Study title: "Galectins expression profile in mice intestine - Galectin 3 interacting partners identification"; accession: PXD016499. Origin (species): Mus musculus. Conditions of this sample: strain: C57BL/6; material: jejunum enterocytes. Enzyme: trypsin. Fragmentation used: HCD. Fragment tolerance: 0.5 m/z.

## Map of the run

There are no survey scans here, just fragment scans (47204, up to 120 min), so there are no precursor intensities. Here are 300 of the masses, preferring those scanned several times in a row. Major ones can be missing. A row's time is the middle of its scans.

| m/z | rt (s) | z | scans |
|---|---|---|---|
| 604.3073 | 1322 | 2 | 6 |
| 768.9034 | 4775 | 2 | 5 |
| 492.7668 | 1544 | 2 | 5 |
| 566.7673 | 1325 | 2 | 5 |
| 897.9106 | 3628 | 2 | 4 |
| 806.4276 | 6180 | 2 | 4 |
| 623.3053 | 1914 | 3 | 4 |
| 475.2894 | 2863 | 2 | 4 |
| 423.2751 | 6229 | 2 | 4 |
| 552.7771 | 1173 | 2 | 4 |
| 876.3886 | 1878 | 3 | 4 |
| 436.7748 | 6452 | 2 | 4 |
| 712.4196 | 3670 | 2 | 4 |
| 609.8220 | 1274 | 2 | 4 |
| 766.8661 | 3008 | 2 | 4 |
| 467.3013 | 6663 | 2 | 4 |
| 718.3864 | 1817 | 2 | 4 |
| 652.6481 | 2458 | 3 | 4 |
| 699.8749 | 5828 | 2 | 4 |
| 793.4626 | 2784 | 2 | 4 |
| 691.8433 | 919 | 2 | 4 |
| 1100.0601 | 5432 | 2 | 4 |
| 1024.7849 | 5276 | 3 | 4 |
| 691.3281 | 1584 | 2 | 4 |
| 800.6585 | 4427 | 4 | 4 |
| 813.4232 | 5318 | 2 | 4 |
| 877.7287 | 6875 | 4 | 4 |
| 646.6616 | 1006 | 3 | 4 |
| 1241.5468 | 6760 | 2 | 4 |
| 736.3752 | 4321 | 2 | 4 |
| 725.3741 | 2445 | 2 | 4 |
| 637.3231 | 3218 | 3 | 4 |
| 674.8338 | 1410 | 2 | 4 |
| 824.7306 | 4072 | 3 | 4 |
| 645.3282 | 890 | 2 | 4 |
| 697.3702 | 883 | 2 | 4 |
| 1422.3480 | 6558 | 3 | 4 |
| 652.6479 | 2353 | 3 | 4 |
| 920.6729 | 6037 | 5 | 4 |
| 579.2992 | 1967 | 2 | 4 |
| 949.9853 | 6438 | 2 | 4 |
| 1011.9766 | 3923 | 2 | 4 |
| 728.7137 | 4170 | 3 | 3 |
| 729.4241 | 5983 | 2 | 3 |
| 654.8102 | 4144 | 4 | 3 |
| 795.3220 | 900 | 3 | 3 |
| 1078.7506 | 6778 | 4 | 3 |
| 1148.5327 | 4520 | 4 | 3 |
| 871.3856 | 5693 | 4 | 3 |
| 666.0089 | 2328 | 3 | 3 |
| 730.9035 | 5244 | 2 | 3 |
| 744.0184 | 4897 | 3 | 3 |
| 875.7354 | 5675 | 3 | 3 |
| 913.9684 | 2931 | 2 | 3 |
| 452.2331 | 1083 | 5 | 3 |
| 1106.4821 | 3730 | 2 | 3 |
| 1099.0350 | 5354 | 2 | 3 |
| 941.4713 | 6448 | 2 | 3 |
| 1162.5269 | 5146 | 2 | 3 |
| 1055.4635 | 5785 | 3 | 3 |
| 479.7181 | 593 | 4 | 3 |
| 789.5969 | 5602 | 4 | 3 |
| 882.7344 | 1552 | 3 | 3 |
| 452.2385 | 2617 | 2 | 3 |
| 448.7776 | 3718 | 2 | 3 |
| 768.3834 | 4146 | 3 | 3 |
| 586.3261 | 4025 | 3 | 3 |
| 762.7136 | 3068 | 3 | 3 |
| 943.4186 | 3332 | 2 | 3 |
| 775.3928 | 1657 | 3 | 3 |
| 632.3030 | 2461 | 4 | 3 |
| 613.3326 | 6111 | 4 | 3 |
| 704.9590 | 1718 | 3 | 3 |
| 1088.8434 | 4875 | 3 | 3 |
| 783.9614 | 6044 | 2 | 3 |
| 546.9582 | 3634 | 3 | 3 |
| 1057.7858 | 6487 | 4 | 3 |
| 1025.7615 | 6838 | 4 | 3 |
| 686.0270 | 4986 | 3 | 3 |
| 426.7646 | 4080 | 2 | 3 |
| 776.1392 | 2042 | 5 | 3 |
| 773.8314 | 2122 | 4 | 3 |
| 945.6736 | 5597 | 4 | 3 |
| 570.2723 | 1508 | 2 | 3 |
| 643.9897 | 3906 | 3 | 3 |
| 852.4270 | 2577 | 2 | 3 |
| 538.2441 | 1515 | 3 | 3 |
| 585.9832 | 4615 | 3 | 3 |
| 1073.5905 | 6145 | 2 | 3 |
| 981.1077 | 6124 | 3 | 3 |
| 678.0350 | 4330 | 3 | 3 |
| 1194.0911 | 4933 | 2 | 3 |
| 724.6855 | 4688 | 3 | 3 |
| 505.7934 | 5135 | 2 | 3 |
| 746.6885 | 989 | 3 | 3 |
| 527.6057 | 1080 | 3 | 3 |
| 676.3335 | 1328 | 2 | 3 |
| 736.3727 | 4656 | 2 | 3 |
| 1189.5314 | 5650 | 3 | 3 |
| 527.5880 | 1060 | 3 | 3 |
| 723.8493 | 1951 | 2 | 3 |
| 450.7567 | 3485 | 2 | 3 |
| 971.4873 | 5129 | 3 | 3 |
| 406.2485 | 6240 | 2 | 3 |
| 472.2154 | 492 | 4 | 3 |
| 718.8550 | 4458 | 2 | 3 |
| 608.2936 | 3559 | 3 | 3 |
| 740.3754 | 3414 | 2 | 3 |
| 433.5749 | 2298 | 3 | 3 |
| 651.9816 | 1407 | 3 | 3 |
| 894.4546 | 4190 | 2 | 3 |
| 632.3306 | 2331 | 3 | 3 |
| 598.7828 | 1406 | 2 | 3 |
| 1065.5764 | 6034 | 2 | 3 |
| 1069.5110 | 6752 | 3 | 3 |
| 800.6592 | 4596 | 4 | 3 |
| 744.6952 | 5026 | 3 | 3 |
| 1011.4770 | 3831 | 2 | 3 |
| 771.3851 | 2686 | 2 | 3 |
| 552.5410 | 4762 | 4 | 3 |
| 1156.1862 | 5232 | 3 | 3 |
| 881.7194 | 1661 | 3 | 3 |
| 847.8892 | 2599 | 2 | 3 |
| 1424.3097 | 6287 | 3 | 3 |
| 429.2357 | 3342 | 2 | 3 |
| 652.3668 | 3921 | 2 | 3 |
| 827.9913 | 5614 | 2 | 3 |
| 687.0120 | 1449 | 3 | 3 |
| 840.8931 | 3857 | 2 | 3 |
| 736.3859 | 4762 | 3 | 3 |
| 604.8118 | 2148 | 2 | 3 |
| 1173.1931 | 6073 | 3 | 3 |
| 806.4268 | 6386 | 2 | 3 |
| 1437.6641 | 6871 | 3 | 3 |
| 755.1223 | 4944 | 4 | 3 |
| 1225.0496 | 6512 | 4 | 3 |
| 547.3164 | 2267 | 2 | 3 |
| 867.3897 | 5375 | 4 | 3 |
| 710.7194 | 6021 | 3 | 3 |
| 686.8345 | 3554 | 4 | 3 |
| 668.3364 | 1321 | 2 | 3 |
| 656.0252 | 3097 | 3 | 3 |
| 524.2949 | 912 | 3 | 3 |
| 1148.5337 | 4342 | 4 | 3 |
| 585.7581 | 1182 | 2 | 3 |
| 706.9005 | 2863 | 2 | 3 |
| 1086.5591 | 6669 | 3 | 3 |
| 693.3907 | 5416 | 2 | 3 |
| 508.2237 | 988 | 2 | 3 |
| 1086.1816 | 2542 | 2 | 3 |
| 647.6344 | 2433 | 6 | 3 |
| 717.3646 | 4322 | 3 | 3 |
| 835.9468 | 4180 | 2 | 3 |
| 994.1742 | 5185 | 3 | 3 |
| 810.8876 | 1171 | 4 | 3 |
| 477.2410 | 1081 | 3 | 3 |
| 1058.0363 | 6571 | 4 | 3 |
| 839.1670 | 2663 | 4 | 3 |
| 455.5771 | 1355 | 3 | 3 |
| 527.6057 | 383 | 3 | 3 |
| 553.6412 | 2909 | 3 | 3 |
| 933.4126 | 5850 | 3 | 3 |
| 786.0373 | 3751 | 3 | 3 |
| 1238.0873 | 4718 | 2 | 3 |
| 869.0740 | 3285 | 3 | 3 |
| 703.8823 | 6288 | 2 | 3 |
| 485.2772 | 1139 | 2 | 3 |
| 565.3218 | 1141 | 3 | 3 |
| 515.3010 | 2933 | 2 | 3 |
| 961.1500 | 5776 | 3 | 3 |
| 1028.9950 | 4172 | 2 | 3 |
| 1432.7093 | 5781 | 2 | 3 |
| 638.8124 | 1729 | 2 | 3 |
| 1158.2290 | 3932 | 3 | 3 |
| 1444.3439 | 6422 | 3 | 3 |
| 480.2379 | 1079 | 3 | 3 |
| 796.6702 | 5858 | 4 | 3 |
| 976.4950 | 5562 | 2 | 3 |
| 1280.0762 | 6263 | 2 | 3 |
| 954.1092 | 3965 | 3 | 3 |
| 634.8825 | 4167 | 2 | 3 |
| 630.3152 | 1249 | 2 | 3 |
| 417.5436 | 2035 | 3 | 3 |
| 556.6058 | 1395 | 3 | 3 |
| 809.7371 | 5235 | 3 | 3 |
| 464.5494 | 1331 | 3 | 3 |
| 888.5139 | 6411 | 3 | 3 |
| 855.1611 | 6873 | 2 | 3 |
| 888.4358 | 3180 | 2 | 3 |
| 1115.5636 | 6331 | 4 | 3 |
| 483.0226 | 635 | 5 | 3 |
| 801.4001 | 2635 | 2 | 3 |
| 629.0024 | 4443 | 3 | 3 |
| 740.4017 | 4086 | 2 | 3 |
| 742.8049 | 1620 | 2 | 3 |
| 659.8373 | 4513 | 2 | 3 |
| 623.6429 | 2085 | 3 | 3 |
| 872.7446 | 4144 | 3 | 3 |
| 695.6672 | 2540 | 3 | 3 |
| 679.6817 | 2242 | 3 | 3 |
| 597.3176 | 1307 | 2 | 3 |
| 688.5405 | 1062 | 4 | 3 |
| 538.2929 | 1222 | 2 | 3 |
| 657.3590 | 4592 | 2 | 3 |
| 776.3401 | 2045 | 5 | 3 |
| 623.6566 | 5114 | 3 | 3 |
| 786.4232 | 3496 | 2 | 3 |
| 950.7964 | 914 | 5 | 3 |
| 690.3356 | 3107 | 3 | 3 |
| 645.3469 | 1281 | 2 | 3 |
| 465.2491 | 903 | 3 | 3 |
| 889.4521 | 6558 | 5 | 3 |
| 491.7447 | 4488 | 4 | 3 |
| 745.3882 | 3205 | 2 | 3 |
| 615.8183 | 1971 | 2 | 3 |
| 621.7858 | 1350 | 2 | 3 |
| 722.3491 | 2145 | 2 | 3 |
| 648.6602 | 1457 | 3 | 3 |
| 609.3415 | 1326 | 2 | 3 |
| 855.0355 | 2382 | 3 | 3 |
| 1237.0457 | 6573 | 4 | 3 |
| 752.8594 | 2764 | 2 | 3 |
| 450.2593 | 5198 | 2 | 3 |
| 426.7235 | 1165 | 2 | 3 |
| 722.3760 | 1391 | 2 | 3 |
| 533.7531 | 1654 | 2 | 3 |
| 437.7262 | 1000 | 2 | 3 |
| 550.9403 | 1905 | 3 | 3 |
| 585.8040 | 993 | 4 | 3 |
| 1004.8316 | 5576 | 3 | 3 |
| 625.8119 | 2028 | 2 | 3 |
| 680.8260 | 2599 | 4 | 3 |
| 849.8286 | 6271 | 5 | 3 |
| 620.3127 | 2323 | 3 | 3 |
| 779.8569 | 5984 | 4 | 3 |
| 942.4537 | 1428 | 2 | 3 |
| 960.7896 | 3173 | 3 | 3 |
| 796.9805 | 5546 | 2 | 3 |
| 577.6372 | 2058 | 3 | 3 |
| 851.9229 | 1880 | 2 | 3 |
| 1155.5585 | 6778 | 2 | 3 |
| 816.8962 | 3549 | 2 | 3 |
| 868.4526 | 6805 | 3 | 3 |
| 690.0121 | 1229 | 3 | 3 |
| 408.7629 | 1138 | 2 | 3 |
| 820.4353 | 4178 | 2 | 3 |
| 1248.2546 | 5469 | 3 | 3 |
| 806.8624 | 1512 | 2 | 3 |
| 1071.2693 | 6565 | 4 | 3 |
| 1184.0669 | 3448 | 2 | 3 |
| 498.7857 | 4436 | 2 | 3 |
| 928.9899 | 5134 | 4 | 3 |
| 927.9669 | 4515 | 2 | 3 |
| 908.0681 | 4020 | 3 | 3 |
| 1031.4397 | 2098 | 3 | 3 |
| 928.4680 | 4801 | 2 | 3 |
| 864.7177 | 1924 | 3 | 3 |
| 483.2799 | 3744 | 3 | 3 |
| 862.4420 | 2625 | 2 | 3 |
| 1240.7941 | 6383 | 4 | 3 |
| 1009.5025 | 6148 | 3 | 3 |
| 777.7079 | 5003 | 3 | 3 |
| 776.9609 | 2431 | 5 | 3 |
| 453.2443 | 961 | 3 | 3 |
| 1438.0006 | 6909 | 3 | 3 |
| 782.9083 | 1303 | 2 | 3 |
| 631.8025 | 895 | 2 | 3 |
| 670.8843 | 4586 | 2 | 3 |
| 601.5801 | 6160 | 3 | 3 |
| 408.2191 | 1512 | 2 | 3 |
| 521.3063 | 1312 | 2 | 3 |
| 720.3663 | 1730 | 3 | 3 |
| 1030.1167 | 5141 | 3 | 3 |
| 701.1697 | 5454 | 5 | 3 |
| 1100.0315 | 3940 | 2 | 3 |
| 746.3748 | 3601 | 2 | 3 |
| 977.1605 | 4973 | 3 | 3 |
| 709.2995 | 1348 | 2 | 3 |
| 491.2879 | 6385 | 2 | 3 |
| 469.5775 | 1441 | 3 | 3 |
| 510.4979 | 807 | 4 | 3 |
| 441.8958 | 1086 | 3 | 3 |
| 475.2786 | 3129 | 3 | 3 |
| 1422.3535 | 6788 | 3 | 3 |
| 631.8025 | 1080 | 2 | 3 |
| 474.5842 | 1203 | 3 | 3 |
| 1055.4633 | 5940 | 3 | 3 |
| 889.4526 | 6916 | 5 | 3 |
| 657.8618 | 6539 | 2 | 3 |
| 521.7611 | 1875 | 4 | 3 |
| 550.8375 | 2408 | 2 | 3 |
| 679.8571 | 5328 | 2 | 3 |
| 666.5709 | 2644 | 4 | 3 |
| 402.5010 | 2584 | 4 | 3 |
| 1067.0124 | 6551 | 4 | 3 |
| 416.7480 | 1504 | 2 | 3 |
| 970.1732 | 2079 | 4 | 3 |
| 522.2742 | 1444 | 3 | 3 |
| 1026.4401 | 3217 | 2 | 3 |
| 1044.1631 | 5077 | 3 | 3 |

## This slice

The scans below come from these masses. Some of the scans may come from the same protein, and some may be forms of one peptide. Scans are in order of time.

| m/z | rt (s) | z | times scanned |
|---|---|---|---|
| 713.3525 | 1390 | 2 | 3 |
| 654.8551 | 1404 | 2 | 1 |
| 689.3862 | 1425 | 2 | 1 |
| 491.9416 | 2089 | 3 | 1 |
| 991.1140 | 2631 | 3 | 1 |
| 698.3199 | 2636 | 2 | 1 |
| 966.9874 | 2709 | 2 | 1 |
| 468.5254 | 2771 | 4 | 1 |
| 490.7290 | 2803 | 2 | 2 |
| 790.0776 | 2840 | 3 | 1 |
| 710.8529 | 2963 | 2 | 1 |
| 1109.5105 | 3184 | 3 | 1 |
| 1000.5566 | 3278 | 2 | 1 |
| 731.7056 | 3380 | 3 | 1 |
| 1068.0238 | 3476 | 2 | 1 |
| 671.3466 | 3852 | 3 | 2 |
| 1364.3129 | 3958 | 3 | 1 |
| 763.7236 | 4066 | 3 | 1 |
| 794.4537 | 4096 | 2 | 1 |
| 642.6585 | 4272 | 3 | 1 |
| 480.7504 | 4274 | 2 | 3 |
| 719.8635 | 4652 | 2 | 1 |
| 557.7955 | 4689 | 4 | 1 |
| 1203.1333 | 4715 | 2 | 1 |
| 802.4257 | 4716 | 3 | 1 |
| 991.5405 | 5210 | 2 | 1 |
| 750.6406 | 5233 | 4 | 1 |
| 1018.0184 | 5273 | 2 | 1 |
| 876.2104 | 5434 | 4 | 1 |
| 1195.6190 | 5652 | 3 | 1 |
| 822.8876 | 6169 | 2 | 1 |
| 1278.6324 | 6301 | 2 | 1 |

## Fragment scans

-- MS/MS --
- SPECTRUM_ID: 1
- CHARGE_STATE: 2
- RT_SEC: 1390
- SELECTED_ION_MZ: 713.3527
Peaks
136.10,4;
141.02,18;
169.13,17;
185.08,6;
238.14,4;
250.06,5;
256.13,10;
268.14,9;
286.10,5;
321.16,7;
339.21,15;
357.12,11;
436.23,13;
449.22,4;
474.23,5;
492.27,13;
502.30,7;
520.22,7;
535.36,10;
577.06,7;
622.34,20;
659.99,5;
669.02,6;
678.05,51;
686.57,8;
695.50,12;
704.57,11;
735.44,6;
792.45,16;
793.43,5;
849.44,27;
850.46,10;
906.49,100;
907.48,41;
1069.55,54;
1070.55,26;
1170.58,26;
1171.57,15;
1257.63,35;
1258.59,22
Identified fragments: 436.23 -> y4; 535.36 -> y5; 622.34 -> y6; 735.44 -> y7; 792.45 -> y8; 849.44 -> y9; 906.49 -> y10; 1069.55 -> y11; 1170.58 -> y12; 1257.63 -> y13; 678.05 -> y14++; 169.13 -> b2; 256.13 -> b3; 357.12 -> b4; 520.22 -> b5; 669.02 -> y14-H2O++; 238.14 -> b3-H2O; 339.21 -> b4-H2O; 502.30 -> b5-H2O; 141.02 -> a2; 492.27 -> a5; 704.57 -> precursor-H2O++; 136.10 -> imm. Y; 793.43 -> y8 isotope; 850.46 -> y9 isotope; 907.48 -> y10 isotope; 1070.55 -> y11 isotope; 1171.57 -> y12 isotope; 1258.59 -> y13 isotope
Ranked matches:
1. APSTYGGGLSVSSSR: 99%
Source protein: Keratin, type I cytoskeletal 14 (KRT14, P02533, Homo sapiens) (or a close relative), a common contaminant

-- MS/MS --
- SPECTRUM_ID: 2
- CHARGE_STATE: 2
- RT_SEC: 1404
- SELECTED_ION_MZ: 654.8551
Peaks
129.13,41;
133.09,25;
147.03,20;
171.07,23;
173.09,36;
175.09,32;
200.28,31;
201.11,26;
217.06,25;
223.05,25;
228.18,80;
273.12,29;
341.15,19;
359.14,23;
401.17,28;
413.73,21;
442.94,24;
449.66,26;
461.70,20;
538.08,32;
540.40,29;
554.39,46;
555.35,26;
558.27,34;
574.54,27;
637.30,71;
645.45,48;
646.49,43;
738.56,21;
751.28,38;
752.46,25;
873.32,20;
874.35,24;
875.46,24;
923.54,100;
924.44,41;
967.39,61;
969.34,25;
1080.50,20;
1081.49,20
Identified fragments: 175.09 -> y1; 554.39 -> y4; 752.46 -> y6; 923.54 -> y8; 273.12 -> b3; 924.44 -> y8 isotope
Ranked matches:
1. TGNLGNVVHIER: 99%
Source protein: Ribosomal protein eL22-like 1 (Rpl22l1, Q9D7S7)

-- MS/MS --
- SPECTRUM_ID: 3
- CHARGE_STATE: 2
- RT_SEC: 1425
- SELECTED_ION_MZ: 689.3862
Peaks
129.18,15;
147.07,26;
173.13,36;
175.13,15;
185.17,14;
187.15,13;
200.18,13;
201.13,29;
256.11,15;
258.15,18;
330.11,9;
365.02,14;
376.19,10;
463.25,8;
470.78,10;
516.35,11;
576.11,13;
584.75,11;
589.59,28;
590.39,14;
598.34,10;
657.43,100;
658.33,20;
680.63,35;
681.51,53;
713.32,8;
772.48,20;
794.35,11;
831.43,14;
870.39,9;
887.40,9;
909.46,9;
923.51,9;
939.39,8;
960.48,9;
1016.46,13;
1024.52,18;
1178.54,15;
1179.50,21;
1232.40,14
Identified fragments: -
Ranked matches: unidentified

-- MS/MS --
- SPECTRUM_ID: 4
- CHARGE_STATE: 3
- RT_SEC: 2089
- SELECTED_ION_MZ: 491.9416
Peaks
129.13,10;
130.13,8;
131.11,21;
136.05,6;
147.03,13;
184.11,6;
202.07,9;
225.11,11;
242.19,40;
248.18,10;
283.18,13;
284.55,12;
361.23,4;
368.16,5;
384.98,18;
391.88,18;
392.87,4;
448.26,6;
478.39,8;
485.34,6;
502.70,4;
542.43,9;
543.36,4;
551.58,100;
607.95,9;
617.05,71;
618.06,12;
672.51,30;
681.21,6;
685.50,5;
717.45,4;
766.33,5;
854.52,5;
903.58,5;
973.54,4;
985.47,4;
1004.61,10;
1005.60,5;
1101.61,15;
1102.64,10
Identified fragments: 147.03 -> y1; 248.18 -> y2; 361.23 -> y3; 717.45 -> y6; 903.58 -> y8; 1004.61 -> y9; 502.70 -> y9++; 1101.61 -> y10; 551.58 -> y10++; 368.16 -> y10+++; 617.05 -> y11++; 681.21 -> y12++; 242.19 -> b2; 129.13 -> y1-H2O; 542.43 -> y10-H2O++; 607.95 -> y11-H2O++; 225.11 -> b2-NH3; 1005.60 -> y9 isotope; 1102.64 -> y10 isotope
Ranked matches:
1. LQMPTADRVTLTK: 99%
Source protein: Caspase-1 (Casp1, P29452)

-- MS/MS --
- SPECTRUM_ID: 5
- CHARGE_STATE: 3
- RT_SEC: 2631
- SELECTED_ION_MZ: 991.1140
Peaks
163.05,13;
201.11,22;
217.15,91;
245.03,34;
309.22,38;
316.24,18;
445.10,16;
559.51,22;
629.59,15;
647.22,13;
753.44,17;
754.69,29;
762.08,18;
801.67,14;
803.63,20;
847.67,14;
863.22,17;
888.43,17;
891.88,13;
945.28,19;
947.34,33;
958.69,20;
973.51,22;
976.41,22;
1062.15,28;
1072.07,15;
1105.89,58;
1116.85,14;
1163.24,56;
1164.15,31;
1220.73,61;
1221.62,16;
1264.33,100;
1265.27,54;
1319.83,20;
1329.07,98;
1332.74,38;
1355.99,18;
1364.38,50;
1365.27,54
Identified fragments: 947.34 -> y8; 803.63 -> y14++; 976.41 -> y17++; 1062.15 -> y19++; 1105.89 -> y20++; 1163.24 -> y21++; 1220.73 -> y22++; 1264.33 -> y23++; 1329.07 -> y24++; 1364.38 -> y25++; 245.03 -> b2; 316.24 -> b3; 445.10 -> b4; 647.22 -> b6; 762.08 -> b7; 217.15 -> a2
Ranked matches:
1. MLAESDDSGDEESVSQTDKTELQSTLR: 90%
Source protein: Oxysterol-binding protein 1 (Osbp, Q3B7Z2)

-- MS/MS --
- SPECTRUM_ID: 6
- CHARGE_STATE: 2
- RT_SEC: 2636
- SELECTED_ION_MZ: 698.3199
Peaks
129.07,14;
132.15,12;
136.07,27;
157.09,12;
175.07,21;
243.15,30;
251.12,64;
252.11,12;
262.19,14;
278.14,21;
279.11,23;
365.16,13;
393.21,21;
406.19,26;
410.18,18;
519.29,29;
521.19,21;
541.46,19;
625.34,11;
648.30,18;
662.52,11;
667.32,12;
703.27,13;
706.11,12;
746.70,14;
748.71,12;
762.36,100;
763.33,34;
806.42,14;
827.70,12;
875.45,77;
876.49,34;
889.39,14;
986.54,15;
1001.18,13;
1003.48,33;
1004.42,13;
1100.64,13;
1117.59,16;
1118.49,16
Identified fragments: 175.07 -> y1; 278.14 -> y2; 406.19 -> y3; 519.29 -> y4; 648.30 -> y5; 762.36 -> y6; 875.45 -> y7; 1003.48 -> y8; 1117.59 -> y9; 279.11 -> b2; 393.21 -> b3; 521.19 -> b4; 1118.49 -> b9; 157.09 -> y1-H2O; 986.54 -> y8-NH3; 251.12 -> a2; 365.16 -> a3; 136.07 -> imm. Y; 763.33 -> y6 isotope; 876.49 -> y7 isotope; 1004.42 -> y8 isotope
Ranked matches:
1. DYNQLNELQCR: 90%
Source protein: Glutathione peroxidase 2 (Gpx2, Q9JHC0)

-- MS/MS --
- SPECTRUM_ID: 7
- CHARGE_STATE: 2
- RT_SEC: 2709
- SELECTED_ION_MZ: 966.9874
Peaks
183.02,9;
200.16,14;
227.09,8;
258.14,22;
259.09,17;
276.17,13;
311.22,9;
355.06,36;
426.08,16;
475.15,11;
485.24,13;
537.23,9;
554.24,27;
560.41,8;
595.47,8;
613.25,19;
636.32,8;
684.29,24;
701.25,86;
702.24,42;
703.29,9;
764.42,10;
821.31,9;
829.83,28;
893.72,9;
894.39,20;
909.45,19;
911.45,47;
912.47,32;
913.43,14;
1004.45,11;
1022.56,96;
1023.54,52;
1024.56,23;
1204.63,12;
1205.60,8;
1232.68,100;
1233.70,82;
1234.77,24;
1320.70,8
Identified fragments: 276.17 -> y2; 475.15 -> y4; 701.25 -> y6; 911.45 -> y8; 1024.56 -> y9; 1320.70 -> y12; 485.24 -> b5; 613.25 -> b6; 909.45 -> b9; 1022.56 -> b10; 560.41 -> b11++; 1232.68 -> b12; 893.72 -> b17++; 258.14 -> y2-H2O; 684.29 -> y6-NH3; 894.39 -> y8-NH3; 821.31 -> b8-NH3; 1004.45 -> b10-H2O; 1204.63 -> a12; 702.24 -> y6 isotope; 912.47 -> y8 isotope; 1023.54 -> b10 isotope; 1233.70 -> b12 isotope
Ranked matches:
1. KGSPDQPQALPLPEQAQE: 99%
Source protein: Apolipoprotein A-IV (Apoa4, P06728)

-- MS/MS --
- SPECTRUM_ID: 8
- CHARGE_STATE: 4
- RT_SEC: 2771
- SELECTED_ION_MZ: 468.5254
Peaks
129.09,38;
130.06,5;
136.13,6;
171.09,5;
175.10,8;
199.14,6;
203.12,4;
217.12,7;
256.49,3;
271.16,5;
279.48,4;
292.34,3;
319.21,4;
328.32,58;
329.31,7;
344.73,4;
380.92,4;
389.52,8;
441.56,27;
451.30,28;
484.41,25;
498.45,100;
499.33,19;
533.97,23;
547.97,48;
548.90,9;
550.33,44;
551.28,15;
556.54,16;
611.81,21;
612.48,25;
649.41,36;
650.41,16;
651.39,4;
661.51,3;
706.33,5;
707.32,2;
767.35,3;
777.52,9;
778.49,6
Identified fragments: 175.10 -> y1; 451.30 -> y3; 550.33 -> y4; 547.97 -> y9++; 777.52 -> b6; 389.52 -> b6++; 767.35 -> b13++; 136.13 -> imm. Y; 778.49 -> b6 isotope
Ranked matches:
1. KERHLLYGRPAVLYR: 99%
Source protein: Isoform 3 of Autotaxin (Enpp2, Q9R1E6-3)

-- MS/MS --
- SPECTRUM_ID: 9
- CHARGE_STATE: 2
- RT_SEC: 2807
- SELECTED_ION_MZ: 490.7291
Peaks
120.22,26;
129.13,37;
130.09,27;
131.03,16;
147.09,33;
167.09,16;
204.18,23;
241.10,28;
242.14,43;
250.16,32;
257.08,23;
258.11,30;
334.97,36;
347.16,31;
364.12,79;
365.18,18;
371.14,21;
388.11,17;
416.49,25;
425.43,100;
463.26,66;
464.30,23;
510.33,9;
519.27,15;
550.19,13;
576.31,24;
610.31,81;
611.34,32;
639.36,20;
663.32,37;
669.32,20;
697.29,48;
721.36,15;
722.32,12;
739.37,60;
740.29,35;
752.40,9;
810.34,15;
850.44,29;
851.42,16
Identified fragments: 147.09 -> y1; 250.16 -> y2; 364.12 -> y3; 463.26 -> y4; 610.31 -> y5; 739.37 -> y6; 242.14 -> b2; 371.14 -> b3; 129.13 -> y1-H2O; 721.36 -> y6-H2O; 850.44 -> y7-NH3; 120.22 -> imm. F; 365.18 -> y3 isotope; 464.30 -> y4 isotope; 611.34 -> y5 isotope; 740.29 -> y6 isotope; 851.42 -> y7-NH3 isotope
Ranked matches:
1. [+42.0106]-AQEFVNCK: 90%
Source protein: Glutaredoxin-1 (Glrx, Q9QUH0)

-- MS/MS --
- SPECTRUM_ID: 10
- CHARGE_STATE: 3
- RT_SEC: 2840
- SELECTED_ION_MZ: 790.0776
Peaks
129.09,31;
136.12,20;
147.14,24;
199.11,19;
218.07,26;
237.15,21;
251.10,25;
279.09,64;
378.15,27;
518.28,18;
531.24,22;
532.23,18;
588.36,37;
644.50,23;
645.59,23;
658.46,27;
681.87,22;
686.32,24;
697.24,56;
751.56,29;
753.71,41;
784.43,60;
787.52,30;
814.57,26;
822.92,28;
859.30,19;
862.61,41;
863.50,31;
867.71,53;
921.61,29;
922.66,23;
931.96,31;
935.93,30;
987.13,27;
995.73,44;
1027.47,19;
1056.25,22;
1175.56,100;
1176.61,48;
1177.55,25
Identified fragments: 147.14 -> y1; 218.07 -> y2; 531.24 -> y5; 867.71 -> y16++; 931.96 -> y17++; 995.73 -> y18++; 697.24 -> y19+++; 751.56 -> y20+++; 279.09 -> b2; 378.15 -> b3; 753.71 -> b13++; 129.09 -> y1-H2O; 822.92 -> y15-H2O++; 251.10 -> a2; 644.50 -> y6 or y12-H2O++; 862.61 -> b15++ or y8; 136.12 -> imm. Y
Ranked matches:
1. DYVQKAQTKEQADFAIEALAK with an M+1 precursor: 99%
Source protein: Myosin-9 (Myh9, Q8VDD5) (or a close relative)

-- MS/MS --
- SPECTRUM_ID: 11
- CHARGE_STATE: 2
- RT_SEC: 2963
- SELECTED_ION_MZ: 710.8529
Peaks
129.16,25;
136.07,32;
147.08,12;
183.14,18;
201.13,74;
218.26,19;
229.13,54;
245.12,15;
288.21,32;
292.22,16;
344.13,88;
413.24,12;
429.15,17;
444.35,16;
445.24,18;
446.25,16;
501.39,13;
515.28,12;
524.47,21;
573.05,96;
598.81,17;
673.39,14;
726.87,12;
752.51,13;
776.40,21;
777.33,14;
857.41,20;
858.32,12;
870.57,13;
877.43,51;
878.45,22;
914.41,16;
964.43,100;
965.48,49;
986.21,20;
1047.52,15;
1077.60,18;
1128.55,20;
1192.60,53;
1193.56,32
Identified fragments: 147.08 -> y1; 218.26 -> y2; 444.35 -> y4; 673.39 -> y6; 776.40 -> y7; 877.43 -> y8; 964.43 -> y9; 1077.60 -> y10; 1192.60 -> y11; 229.13 -> b2; 344.13 -> b3; 129.16 -> y1-H2O; 201.13 -> a2; 429.15 -> a4; 878.45 -> y8 isotope; 965.48 -> y9 isotope; 1193.56 -> y11 isotope
Ranked matches:
1. VEDLSTCNDLIAK: 90%
Source protein: Oxysterol-binding protein 1 (Osbp, Q3B7Z2)

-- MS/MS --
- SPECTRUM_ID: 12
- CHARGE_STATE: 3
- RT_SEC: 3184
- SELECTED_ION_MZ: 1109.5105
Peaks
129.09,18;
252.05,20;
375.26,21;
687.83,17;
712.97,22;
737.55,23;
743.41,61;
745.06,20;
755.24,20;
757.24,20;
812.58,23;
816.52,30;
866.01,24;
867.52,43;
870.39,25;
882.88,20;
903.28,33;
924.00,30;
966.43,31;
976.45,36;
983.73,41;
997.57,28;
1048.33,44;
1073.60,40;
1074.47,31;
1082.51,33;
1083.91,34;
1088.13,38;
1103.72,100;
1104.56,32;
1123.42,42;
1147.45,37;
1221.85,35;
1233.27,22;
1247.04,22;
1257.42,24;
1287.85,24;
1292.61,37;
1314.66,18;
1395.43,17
Identified fragments: 375.26 -> y3; 743.41 -> y7; 1147.45 -> y11; 252.05 -> b2; 755.24 -> b13++; 812.58 -> b15++; 976.45 -> b18++; 1257.42 -> b23++; 1292.61 -> b24++; 1221.85 -> y24++ or b22++; 1103.72 -> precursor-H2O+++
Ranked matches:
1. NHEEEMN(+0.98)ALRGQVGGDVNVEM(+15.99)DAAPGVDLSR: 25%
2. NHEEEMLALRGQTGGDVNVEM(+15.99)DAAPGVDLSR: 25%
3. NHEEEMNALRGQVGGDVN(+0.98)VEM(+15.99)DAAPGVDLSR: 10%
4. other: 40%
Source protein: Keratin, type I cytoskeletal 14 (KRT14, P02533, Homo sapiens) (or a close relative), a common contaminant, if the peptide is right

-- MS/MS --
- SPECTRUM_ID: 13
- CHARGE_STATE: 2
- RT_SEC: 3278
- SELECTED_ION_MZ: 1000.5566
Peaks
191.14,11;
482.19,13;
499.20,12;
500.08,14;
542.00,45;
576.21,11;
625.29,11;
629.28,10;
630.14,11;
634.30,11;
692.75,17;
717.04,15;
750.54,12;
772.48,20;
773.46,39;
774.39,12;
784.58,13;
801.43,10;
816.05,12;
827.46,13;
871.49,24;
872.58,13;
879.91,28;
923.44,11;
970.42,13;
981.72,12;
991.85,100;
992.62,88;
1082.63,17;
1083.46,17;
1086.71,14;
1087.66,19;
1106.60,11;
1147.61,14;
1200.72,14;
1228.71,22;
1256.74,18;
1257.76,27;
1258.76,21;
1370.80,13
Identified fragments: 576.21 -> y5; 772.48 -> y7; 871.49 -> y8; 1086.71 -> y10; 1256.74 -> y12; 629.28 -> y12++; 499.20 -> b4; 630.14 -> b5; 482.19 -> b4-NH3; 872.58 -> y8 isotope
Ranked matches:
1. QLQEMLGLSKVPVTQATR with an M+1 precursor: 85%
2. QLQEMLGLSKVPVTQ(+0.98)ATR: 10%
Deamidation and a 13C precursor both add about 1 Da.
Source protein: Protein transport protein Sec23A (Sec23a, Q01405)

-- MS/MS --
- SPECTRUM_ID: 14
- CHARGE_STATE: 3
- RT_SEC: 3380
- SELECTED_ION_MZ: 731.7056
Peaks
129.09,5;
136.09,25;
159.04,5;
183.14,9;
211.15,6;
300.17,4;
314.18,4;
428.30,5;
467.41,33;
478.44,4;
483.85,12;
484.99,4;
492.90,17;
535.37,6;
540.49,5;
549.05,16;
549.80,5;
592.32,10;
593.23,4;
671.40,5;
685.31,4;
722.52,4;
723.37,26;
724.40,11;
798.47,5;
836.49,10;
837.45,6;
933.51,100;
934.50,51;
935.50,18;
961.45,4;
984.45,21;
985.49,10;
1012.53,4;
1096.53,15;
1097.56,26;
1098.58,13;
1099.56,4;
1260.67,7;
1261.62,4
Identified fragments: 478.44 -> y4; 592.32 -> y5; 723.37 -> y6; 836.49 -> y7; 933.51 -> y8; 467.41 -> y8++; 1096.53 -> y9; 549.05 -> y9++; 300.17 -> b2; 428.30 -> b3; 671.40 -> b5; 984.45 -> b8; 492.90 -> b8++; 1097.56 -> b9; 1260.67 -> b10; 483.85 -> b8-H2O++; 136.09 -> imm. Y; 159.04 -> imm. W; 593.23 -> y5 isotope; 724.40 -> y6 isotope; 934.50 -> y8 isotope; 985.49 -> b8 isotope; 1098.58 -> b9 isotope; 1261.62 -> b10 isotope
Ranked matches:
1. LWKENPSEIYPIMNTTTR: 99%
Source protein: Caspase-1 (Casp1, P29452)

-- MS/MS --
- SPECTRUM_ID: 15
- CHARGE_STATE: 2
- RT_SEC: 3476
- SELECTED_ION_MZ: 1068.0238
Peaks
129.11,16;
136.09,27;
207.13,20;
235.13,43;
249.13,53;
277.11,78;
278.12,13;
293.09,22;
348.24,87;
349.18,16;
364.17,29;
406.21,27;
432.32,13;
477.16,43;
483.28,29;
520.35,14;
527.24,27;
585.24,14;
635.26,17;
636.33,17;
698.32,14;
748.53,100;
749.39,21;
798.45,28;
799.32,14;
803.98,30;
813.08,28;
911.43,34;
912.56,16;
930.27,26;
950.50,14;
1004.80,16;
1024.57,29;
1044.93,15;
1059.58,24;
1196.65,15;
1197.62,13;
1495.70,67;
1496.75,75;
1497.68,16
Identified fragments: 406.21 -> y3; 520.35 -> y4; 635.26 -> y5; 798.45 -> y6; 911.43 -> y7; 1024.57 -> y8; 1196.65 -> y10; 1495.70 -> y13; 748.53 -> y13++; 813.08 -> y14++; 277.11 -> b2; 348.24 -> b3; 129.11 -> y1-H2O; 803.98 -> y14-H2O++; 249.13 -> a2; 483.28 -> a4; 136.09 -> imm. Y; 799.32 -> y6 isotope; 912.56 -> y7 isotope; 1197.62 -> y10 isotope; 1496.75 -> y13 isotope
Ranked matches:
1. LYAYEPSDTALLYDNMKK: 99%
Source protein: Anterior gradient protein 2 homolog (Agr2, O88312)

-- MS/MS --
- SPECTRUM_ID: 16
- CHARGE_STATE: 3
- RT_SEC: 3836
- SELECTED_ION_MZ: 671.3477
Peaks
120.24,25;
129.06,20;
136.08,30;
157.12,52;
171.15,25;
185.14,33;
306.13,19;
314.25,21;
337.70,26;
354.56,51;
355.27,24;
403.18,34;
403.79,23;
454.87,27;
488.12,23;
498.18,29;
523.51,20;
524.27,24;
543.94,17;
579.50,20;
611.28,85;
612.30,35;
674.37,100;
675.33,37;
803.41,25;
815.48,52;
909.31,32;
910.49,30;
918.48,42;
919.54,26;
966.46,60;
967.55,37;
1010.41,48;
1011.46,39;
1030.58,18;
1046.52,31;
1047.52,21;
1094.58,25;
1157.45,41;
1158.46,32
Identified fragments: 674.37 -> y6; 337.70 -> y6++; 803.41 -> y7; 966.46 -> y8; 1094.58 -> y9; 815.48 -> y14++; 498.18 -> b4; 611.28 -> b5; 306.13 -> b5++; 354.56 -> b6++; 403.18 -> b7++; 918.48 -> b8; 1046.52 -> b9; 524.27 -> b9++; 157.12 -> y1-H2O; 136.08 -> imm. Y; 612.30 -> b5 isotope; 675.33 -> y6 isotope; 967.55 -> y8 isotope; 1047.52 -> b9 isotope
Ranked matches:
1. ERPDLPPIQYEPVLCSR: 90%
Source protein: Protein transport protein Sec23A (Sec23a, Q01405)

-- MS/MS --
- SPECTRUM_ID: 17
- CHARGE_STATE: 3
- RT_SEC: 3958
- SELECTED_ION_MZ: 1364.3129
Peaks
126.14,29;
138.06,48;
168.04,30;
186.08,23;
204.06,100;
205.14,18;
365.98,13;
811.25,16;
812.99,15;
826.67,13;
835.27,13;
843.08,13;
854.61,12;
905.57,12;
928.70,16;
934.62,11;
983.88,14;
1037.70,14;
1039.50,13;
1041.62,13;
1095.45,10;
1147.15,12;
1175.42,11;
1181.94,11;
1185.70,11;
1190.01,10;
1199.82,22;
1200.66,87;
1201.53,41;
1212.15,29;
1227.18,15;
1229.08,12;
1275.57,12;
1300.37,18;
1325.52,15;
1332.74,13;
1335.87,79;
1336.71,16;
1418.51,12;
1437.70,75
Identified fragments: -
Ranked matches: unassigned

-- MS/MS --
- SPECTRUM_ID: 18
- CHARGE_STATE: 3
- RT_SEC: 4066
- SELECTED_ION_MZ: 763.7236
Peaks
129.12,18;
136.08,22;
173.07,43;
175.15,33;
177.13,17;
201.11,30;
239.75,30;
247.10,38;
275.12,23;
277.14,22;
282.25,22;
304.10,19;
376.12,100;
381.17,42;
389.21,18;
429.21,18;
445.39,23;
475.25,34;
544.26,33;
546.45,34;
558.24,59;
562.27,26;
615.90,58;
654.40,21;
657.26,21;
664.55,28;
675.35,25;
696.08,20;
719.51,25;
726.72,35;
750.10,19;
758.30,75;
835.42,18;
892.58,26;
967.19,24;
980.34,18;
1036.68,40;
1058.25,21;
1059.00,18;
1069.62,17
Identified fragments: 175.15 -> y1; 239.75 -> y3++; 304.10 -> y4++; 835.42 -> y6; 546.45 -> y8++; 615.90 -> y14+++; 201.11 -> b2; 558.24 -> b5; 1069.62 -> b9; 1058.25 -> b17++; 173.07 -> a2; 445.39 -> b4 or y10+++; 654.40 -> b6-H2O or y15+++; 980.34 -> b16++ or y15++
Ranked matches:
1. SLEDLNRQLEQQVEEFRR: 99%
Source protein: Apolipoprotein A-IV (Apoa4, P06728)

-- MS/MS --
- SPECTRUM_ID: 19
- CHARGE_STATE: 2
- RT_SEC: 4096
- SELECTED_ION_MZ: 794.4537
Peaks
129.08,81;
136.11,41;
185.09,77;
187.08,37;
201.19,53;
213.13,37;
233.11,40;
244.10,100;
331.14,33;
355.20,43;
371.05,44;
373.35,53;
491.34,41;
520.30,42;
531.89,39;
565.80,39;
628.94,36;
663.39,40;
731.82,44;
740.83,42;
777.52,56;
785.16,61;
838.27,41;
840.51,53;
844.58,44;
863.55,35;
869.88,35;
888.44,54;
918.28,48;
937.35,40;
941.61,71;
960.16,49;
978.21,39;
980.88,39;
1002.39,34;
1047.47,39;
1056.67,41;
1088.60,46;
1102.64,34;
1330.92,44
Identified fragments: 244.10 -> y2; 373.35 -> y3; 840.51 -> y7; 941.61 -> y8; 1088.60 -> y9; 1330.92 -> y11; 1102.64 -> b9; 129.08 -> y1-H2O; 785.16 -> precursor-H2O++
Ranked matches:
1. KEELFTLQLIEPK: 99%
Source protein: PDZ domain-containing protein GIPC2 (Gipc2, Q9Z2H7)

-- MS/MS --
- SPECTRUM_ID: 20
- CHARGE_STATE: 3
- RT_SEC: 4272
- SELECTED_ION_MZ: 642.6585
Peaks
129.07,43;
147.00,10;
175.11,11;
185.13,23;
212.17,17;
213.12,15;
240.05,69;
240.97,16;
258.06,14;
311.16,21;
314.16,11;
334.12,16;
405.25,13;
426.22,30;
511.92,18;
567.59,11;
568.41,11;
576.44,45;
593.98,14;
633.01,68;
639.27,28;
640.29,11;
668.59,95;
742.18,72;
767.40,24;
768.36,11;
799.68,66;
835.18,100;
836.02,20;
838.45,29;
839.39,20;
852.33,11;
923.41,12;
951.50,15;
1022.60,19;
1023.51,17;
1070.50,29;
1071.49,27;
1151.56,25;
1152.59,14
Identified fragments: 175.11 -> y1; 639.27 -> y5; 767.40 -> y6; 838.45 -> y7; 951.50 -> y8; 1022.60 -> y9; 511.92 -> y9++; 1151.56 -> y10; 576.44 -> y10++; 633.01 -> y11++; 668.59 -> y12++; 742.18 -> y13++; 799.68 -> y14++; 835.18 -> y15++; 258.06 -> b2; 240.05 -> b2-H2O; 311.16 -> b3-H2O; 426.22 -> b4-H2O; 1070.50 -> b10-H2O; 640.29 -> y5 isotope; 768.36 -> y6 isotope; 1152.59 -> y10 isotope
Ranked matches:
1. EQADFAIEALAKATYER: 70%
2. EQADFALEALAKATYER: 30%
The I/L forms fit the peaks equally well.
Source protein: Myosin-9 (Myh9, Q8VDD5) (or a close relative)

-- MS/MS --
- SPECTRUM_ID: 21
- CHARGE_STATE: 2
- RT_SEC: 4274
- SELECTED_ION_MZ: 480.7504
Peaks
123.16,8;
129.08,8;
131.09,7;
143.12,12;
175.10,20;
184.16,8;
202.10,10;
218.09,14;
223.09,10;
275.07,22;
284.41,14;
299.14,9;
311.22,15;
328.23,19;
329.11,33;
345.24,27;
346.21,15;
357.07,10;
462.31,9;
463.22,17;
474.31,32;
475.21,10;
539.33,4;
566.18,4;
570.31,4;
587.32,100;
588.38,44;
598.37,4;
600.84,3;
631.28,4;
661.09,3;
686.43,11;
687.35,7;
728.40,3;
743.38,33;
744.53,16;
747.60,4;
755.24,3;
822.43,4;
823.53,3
Identified fragments: 175.10 -> y1; 345.24 -> y3; 474.31 -> y4; 587.32 -> y5; 686.43 -> y6; 743.38 -> y7; 218.09 -> b2; 275.07 -> b3; 328.23 -> y3-NH3; 570.31 -> y5-NH3; 357.07 -> b4-NH3; 598.37 -> b6-H2O; 475.21 -> y4 isotope; 588.38 -> y5 isotope; 744.53 -> y7 isotope
Ranked matches:
1. CNGVLEGIR: 90%
Source protein: Myosin-9 (Myh9, Q8VDD5) (or a close relative)

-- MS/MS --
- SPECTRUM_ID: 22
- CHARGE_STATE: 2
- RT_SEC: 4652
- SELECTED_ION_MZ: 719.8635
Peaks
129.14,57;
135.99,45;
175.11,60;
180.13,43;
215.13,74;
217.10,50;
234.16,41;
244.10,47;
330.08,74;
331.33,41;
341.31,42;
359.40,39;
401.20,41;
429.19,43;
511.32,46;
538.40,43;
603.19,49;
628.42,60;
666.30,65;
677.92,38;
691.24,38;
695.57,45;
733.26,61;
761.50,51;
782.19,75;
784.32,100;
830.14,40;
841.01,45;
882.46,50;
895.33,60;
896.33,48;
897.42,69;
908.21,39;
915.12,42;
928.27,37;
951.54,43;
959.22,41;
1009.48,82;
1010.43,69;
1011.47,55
Identified fragments: 175.11 -> y1; 784.32 -> y7; 897.42 -> y8; 215.13 -> b2; 330.08 -> b3; 429.19 -> b4
Ranked matches:
1. ITDVIIGFQACCR: 90%
Source protein: Myosin-9 (Myh9, Q8VDD5)

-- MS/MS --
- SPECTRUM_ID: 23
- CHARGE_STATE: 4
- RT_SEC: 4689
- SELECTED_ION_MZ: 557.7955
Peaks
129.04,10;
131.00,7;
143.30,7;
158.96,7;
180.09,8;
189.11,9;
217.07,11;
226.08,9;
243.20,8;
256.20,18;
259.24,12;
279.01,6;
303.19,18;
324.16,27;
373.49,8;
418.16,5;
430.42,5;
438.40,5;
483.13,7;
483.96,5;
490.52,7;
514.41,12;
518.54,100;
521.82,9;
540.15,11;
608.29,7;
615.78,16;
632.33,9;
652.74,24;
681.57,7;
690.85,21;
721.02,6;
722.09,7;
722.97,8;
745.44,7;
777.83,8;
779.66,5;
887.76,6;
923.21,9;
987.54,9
Identified fragments: 303.19 -> y2; 418.16 -> y3; 259.24 -> y4++; 632.33 -> y5; 745.44 -> y6; 373.49 -> y6++; 987.54 -> y8; 681.57 -> y11++; 887.76 -> y15++; 923.21 -> y16++; 690.85 -> y18+++; 158.96 -> b2; 256.20 -> b3; 131.00 -> a2; 615.78 -> y16+++ or y10-NH3++
Ranked matches:
1. ASPQAADLLDKMLELDVDKR: 99%
Source protein: Mitogen-activated protein kinase 13 (Mapk13, Q9Z1B7)

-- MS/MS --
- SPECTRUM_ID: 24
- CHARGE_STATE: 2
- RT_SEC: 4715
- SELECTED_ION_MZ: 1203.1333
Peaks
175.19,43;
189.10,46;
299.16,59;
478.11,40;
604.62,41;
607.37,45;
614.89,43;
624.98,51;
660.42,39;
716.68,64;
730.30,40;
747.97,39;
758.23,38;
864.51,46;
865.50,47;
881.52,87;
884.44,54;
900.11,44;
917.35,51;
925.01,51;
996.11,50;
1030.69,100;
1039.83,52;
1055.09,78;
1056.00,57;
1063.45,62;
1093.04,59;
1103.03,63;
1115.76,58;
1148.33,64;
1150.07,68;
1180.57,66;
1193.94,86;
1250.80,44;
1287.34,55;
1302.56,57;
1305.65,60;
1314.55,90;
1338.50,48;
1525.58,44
Identified fragments: 925.01 -> y17++; 1039.83 -> y19++; 881.52 -> b8; 1180.57 -> b11; 864.51 -> b8-NH3; 1193.94 -> precursor-H2O++
Ranked matches:
1. LVDQTPKVPSDGLFLIGEYEGK: 90%
Source protein: Cadherin-17 (Cdh17, Q9R100)

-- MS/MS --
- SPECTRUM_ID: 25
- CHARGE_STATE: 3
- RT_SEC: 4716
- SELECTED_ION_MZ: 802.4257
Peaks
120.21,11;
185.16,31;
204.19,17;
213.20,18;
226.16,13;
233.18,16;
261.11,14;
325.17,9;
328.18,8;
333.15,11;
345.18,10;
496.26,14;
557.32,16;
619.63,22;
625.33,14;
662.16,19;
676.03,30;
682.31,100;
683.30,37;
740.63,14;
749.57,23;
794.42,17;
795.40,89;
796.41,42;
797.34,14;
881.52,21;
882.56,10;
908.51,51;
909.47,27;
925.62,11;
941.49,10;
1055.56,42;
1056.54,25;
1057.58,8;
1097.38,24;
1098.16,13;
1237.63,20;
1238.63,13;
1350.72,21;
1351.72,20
Identified fragments: 204.19 -> y2; 333.15 -> y3; 496.26 -> y4; 625.33 -> y5; 682.31 -> y6; 795.40 -> y7; 908.51 -> y8; 1055.56 -> y9; 1097.38 -> y20++; 213.20 -> b2; 328.18 -> b3; 557.32 -> b5; 881.52 -> b8; 1237.63 -> b12; 619.63 -> b12++; 1350.72 -> b13; 676.03 -> b13++; 749.57 -> b14++; 740.63 -> b14-H2O++; 185.16 -> a2; 120.21 -> imm. F; 683.30 -> y6 isotope; 796.41 -> y7 isotope; 882.56 -> b8 isotope; 909.47 -> y8 isotope; 1056.54 -> y9 isotope; 1238.63 -> b12 isotope; 1351.72 -> b13 isotope
Ranked matches:
1. LVDQTPKVPSDGLFLIGEYEGK: 99%
Source protein: Cadherin-17 (Cdh17, Q9R100)

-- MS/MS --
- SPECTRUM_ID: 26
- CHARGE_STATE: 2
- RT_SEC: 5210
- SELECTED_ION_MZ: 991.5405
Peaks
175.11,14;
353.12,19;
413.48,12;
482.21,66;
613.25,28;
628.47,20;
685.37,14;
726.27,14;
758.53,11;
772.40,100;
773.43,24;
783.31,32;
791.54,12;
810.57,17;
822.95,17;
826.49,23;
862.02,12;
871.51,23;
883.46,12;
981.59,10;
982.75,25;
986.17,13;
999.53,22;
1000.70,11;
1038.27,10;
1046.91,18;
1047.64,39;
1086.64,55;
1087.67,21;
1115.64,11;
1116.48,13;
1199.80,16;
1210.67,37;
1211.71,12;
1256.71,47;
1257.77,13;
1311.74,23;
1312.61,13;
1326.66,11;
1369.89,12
Identified fragments: 175.11 -> y1; 772.40 -> y7; 871.51 -> y8; 999.53 -> y9; 1086.64 -> y10; 1199.80 -> y11; 1256.71 -> y12; 1369.89 -> y13; 685.37 -> y13++; 353.12 -> b3; 482.21 -> b4; 613.25 -> b5; 726.27 -> b6; 783.31 -> b7; 1210.67 -> b11; 981.59 -> y9-H2O; 982.75 -> precursor-H2O++; 773.43 -> y7 isotope; 1000.70 -> y9 isotope; 1087.67 -> y10 isotope; 1211.71 -> b11 isotope; 1257.77 -> y12 isotope
Ranked matches:
1. (-17.03)-QLQEMLGLSKVPVTQATR: 99%
Source protein: Protein transport protein Sec23A (Sec23a, Q01405)

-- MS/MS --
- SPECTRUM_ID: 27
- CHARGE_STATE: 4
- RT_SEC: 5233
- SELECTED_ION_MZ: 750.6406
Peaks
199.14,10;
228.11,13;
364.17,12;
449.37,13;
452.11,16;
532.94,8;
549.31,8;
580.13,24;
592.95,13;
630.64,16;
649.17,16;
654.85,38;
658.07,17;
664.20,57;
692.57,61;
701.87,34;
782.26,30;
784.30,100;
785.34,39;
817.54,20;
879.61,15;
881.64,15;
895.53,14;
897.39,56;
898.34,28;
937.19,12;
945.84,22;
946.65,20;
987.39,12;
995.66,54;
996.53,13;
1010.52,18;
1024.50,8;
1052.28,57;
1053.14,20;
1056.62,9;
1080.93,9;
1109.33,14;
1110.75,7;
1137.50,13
Identified fragments: 452.11 -> y4; 580.13 -> y5; 784.30 -> y7; 897.39 -> y8; 449.37 -> y8++; 1010.52 -> y9; 228.11 -> b3; 549.31 -> b6; 945.84 -> b17++; 995.66 -> b18++; 664.20 -> b18+++; 1052.28 -> b19++; 701.87 -> b19+++; 1137.50 -> b21++; 879.61 -> b16-H2O++; 937.19 -> b17-H2O++; 364.17 -> y6++ or y3-NH3; 592.95 -> b16+++ or y16-H2O+++; 785.34 -> y7 isotope; 898.34 -> y8 isotope
Ranked matches:
1. AGVLAHLEEERDLKITDVIIGFQACCR: 90%
Source protein: Myosin-9 (Myh9, Q8VDD5)

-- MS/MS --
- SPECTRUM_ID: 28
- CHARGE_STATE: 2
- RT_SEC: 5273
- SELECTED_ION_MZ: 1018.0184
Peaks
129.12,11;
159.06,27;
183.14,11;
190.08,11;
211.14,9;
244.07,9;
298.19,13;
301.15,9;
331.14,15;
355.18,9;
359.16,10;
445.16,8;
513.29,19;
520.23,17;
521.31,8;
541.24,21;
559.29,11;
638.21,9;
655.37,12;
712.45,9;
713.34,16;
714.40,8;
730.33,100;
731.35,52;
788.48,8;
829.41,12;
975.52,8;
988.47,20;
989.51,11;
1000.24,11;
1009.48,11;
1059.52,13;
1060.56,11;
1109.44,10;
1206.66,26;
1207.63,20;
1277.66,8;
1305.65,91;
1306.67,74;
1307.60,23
Identified fragments: 190.08 -> y2; 520.23 -> y5; 730.33 -> y7; 829.41 -> y8; 788.48 -> b7; 988.47 -> b9; 1059.52 -> b10; 1206.66 -> b11; 1305.65 -> b12; 359.16 -> y3-NH3; 713.34 -> y7-NH3; 445.16 -> b4-NH3; 559.29 -> b5-NH3; 655.37 -> b6-H2O; 1277.66 -> a12; 159.06 -> imm. W; 521.31 -> y5 isotope; 714.40 -> y7-NH3 isotope; 731.35 -> y7 isotope; 989.51 -> b9 isotope; 1060.56 -> b10 isotope; 1207.63 -> b11 isotope; 1306.67 -> b12 isotope
Ranked matches:
1. KIGYNPDTVAFVPISGWNG: 90%
Source protein: Elongation factor 1-alpha 1 (Eef1a1, P10126)

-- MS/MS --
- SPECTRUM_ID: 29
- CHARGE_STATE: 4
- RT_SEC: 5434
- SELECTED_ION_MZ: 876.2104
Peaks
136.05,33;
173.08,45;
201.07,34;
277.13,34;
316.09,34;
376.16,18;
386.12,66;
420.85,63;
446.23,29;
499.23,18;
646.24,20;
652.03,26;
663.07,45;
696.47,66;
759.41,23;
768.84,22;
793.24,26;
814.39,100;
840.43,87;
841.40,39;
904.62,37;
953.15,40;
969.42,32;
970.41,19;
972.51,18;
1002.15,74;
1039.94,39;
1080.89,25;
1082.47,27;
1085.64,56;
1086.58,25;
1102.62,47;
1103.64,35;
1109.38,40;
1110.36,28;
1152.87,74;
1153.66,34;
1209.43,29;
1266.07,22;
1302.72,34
Identified fragments: 840.43 -> y6; 420.85 -> y6++; 969.42 -> y7; 1082.47 -> y8; 1080.89 -> y18++; 1109.38 -> y19++; 1152.87 -> y20++; 768.84 -> y20+++; 1209.43 -> y21++; 1266.07 -> y22++; 953.15 -> y24+++; 1002.15 -> y25+++; 386.12 -> b3; 499.23 -> b4; 646.24 -> b5; 972.51 -> b7; 1039.94 -> b18++ or y26+++; 1085.64 -> b8 or y27+++; 136.05 -> imm. Y; 841.40 -> y6 isotope; 970.41 -> y7 isotope
Ranked matches:
1. TFHIFYYLLSGAGEHLKTDLLLEPYNKYR: 99%
Source protein: Myosin-9 (Myh9, Q8VDD5)

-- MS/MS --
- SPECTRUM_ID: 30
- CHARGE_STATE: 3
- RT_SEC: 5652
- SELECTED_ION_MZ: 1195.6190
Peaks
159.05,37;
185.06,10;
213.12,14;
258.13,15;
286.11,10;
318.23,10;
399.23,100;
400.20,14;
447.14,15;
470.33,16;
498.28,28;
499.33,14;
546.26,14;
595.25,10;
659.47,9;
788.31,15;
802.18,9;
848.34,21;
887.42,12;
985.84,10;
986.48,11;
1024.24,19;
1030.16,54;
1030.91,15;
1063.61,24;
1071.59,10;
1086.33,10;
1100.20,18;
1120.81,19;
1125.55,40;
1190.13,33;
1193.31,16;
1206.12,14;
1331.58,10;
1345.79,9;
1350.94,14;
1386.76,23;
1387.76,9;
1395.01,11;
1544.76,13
Identified fragments: 318.23 -> y3; 447.14 -> y4; 546.26 -> y5; 659.47 -> y6; 788.31 -> y7; 887.42 -> y8; 1071.59 -> y10; 1386.76 -> y13; 1120.81 -> y21++; 1544.76 -> y29++; 1030.16 -> y29+++; 213.12 -> b2; 399.23 -> b3; 498.28 -> b4; 595.25 -> b5; 1345.79 -> b12; 986.48 -> b18++; 1100.20 -> b20++; 1193.31 -> b22++; 848.34 -> b16-H2O++; 185.06 -> a2; 470.33 -> a4; 159.05 -> imm. W; 400.20 -> b3 isotope; 1387.76 -> y13 isotope
Ranked matches:
1. LVWVPSSKN(+0.98)GFEPASLKEEVGEEAIVELVENGK: 75%
2. other: 25%
Source protein: Myosin-9 (Myh9, Q8VDD5), if the peptide is right

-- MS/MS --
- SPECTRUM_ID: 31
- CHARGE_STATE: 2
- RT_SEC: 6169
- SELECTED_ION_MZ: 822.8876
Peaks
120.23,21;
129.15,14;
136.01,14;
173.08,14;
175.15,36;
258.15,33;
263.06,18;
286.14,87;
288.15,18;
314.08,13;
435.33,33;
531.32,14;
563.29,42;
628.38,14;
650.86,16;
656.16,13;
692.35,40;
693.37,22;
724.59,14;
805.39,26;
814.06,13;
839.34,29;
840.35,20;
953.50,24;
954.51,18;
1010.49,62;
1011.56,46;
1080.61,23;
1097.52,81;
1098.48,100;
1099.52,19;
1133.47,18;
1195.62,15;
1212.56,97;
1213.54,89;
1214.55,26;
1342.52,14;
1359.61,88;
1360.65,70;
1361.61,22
Identified fragments: 175.15 -> y1; 288.15 -> y2; 435.33 -> y3; 563.29 -> y4; 692.35 -> y5; 839.34 -> y6; 953.50 -> y7; 1010.49 -> y8; 1097.52 -> y9; 1212.56 -> y10; 1359.61 -> y11; 173.08 -> b2; 286.14 -> b3; 1195.62 -> y10-NH3; 1342.52 -> y11-NH3; 258.15 -> a3; 814.06 -> precursor-H2O++; 120.23 -> imm. F; 693.37 -> y5 isotope; 954.51 -> y7 isotope; 1011.56 -> y8 isotope; 1213.54 -> y10 isotope; 1360.65 -> y11 isotope
Ranked matches:
1. DGIFDSGNFEQFLR: 99%
Source protein: Ribosomal protein eL22-like 1 (Rpl22l1, Q9D7S7)

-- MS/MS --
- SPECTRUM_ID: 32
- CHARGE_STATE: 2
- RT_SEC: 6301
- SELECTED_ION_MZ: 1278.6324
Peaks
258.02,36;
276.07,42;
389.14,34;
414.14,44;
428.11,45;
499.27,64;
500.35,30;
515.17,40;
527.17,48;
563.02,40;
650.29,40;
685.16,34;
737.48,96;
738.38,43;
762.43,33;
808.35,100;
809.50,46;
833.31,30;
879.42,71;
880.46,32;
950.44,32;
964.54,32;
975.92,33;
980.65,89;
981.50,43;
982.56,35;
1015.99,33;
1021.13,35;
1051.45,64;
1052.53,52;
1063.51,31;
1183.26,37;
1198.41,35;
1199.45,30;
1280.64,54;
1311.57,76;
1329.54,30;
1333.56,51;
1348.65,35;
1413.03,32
Identified fragments: -
Ranked matches: no confident match

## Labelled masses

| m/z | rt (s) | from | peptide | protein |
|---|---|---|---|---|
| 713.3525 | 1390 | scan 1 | APSTYGGGLSVSSSR | KRT14 of Homo sapiens (or a close relative), a contaminant |
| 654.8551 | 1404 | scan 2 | TGNLGNVVHIER | Rpl22l1 |
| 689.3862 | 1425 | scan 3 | unassigned | - |
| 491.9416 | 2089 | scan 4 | LQMPTADRVTLTK | Casp1 |
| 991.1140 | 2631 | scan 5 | MLAESDDSGDEESVSQTDKTELQSTLR | Osbp |
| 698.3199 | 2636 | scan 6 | DYNQLNELQCR | Gpx2 |
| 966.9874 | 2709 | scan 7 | KGSPDQPQALPLPEQAQE | Apoa4 |
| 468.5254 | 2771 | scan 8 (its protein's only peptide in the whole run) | KERHLLYGRPAVLYR | Enpp2 (rests on one peptide) |
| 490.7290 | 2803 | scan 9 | [+42.0106]-AQEFVNCK | Glrx |
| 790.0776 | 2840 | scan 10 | DYVQKAQTKEQADFAIEALAK with an M+1 precursor | Myh9 (or a close relative) |
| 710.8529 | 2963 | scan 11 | VEDLSTCNDLIAK | Osbp |
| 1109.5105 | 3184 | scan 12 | NHEEEMN(+0.98)ALRGQVGGDVNVEM(+15.99)DAAPGVDLSR (only a guess) | KRT14 of Homo sapiens (or a close relative), a contaminant, if the peptide is right |
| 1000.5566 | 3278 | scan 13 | QLQEMLGLSKVPVTQATR with an M+1 precursor | Sec23a |
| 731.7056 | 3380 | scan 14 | LWKENPSEIYPIMNTTTR | Casp1 |
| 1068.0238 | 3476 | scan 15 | LYAYEPSDTALLYDNMKK | Agr2 |
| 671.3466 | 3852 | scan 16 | ERPDLPPIQYEPVLCSR | Sec23a |
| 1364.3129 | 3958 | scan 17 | unassigned | - |
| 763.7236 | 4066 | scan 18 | SLEDLNRQLEQQVEEFRR | Apoa4 |
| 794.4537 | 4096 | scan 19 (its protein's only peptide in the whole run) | KEELFTLQLIEPK | Gipc2 (rests on one peptide) |
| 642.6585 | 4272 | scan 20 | EQADFAIEALAKATYER (I or L uncertain) | Myh9 (or a close relative) |
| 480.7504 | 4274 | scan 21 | CNGVLEGIR | Myh9 (or a close relative) |
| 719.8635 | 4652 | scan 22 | ITDVIIGFQACCR | Myh9 |
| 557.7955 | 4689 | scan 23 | ASPQAADLLDKMLELDVDKR | Mapk13 |
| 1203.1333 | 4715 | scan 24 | LVDQTPKVPSDGLFLIGEYEGK | Cdh17 |
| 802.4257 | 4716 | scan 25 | LVDQTPKVPSDGLFLIGEYEGK | Cdh17 |
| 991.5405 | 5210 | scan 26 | (-17.03)-QLQEMLGLSKVPVTQATR | Sec23a |
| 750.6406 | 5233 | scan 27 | AGVLAHLEEERDLKITDVIIGFQACCR | Myh9 |
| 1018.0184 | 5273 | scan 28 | KIGYNPDTVAFVPISGWNG | Eef1a1 |
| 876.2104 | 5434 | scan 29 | TFHIFYYLLSGAGEHLKTDLLLEPYNKYR | Myh9 |
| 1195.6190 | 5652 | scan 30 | LVWVPSSKN(+0.98)GFEPASLKEEVGEEAIVELVENGK (uncertain) | Myh9, if the peptide is right |
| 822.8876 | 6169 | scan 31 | DGIFDSGNFEQFLR | Rpl22l1 |
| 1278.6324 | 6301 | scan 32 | unassigned | - |

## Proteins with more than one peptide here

- Scans 2 and 31: 2 peptides of Ribosomal protein eL22-like 1 (Rpl22l1, Q9D7S7). These scans cover residues 26-39 and 48-59 of its 122 residues.
- Scans 4 and 14: 2 peptides of Caspase-1 (Casp1, P29452). These scans cover residues 143-160 and 382-394 of its 402 residues.
- Scans 5 and 11: 2 peptides of Oxysterol-binding protein 1 (Osbp, Q3B7Z2). These scans cover residues 184-210 and 216-228 of its 805 residues.
- Scans 7 and 18: 2 peptides of Apolipoprotein A-IV (Apoa4, P06728). These scans cover residues 288-305 and 361-378 of its 395 residues.
- Scans 10, 20, 21, 22, 27 and 29: 6 peptides of Myosin-9 (Myh9, Q8VDD5). These scans cover residues 273-301, 399-424, 694-702 and 765-791 of its 1960 residues. 3 of the peptides could also come from a close relative. Scan 30 may belong here too.
- Scans 13, 16 and 26: 2 peptides of Protein transport protein Sec23A (Sec23a, Q01405). These scans cover residues 47-63 and 199-216 of its 765 residues.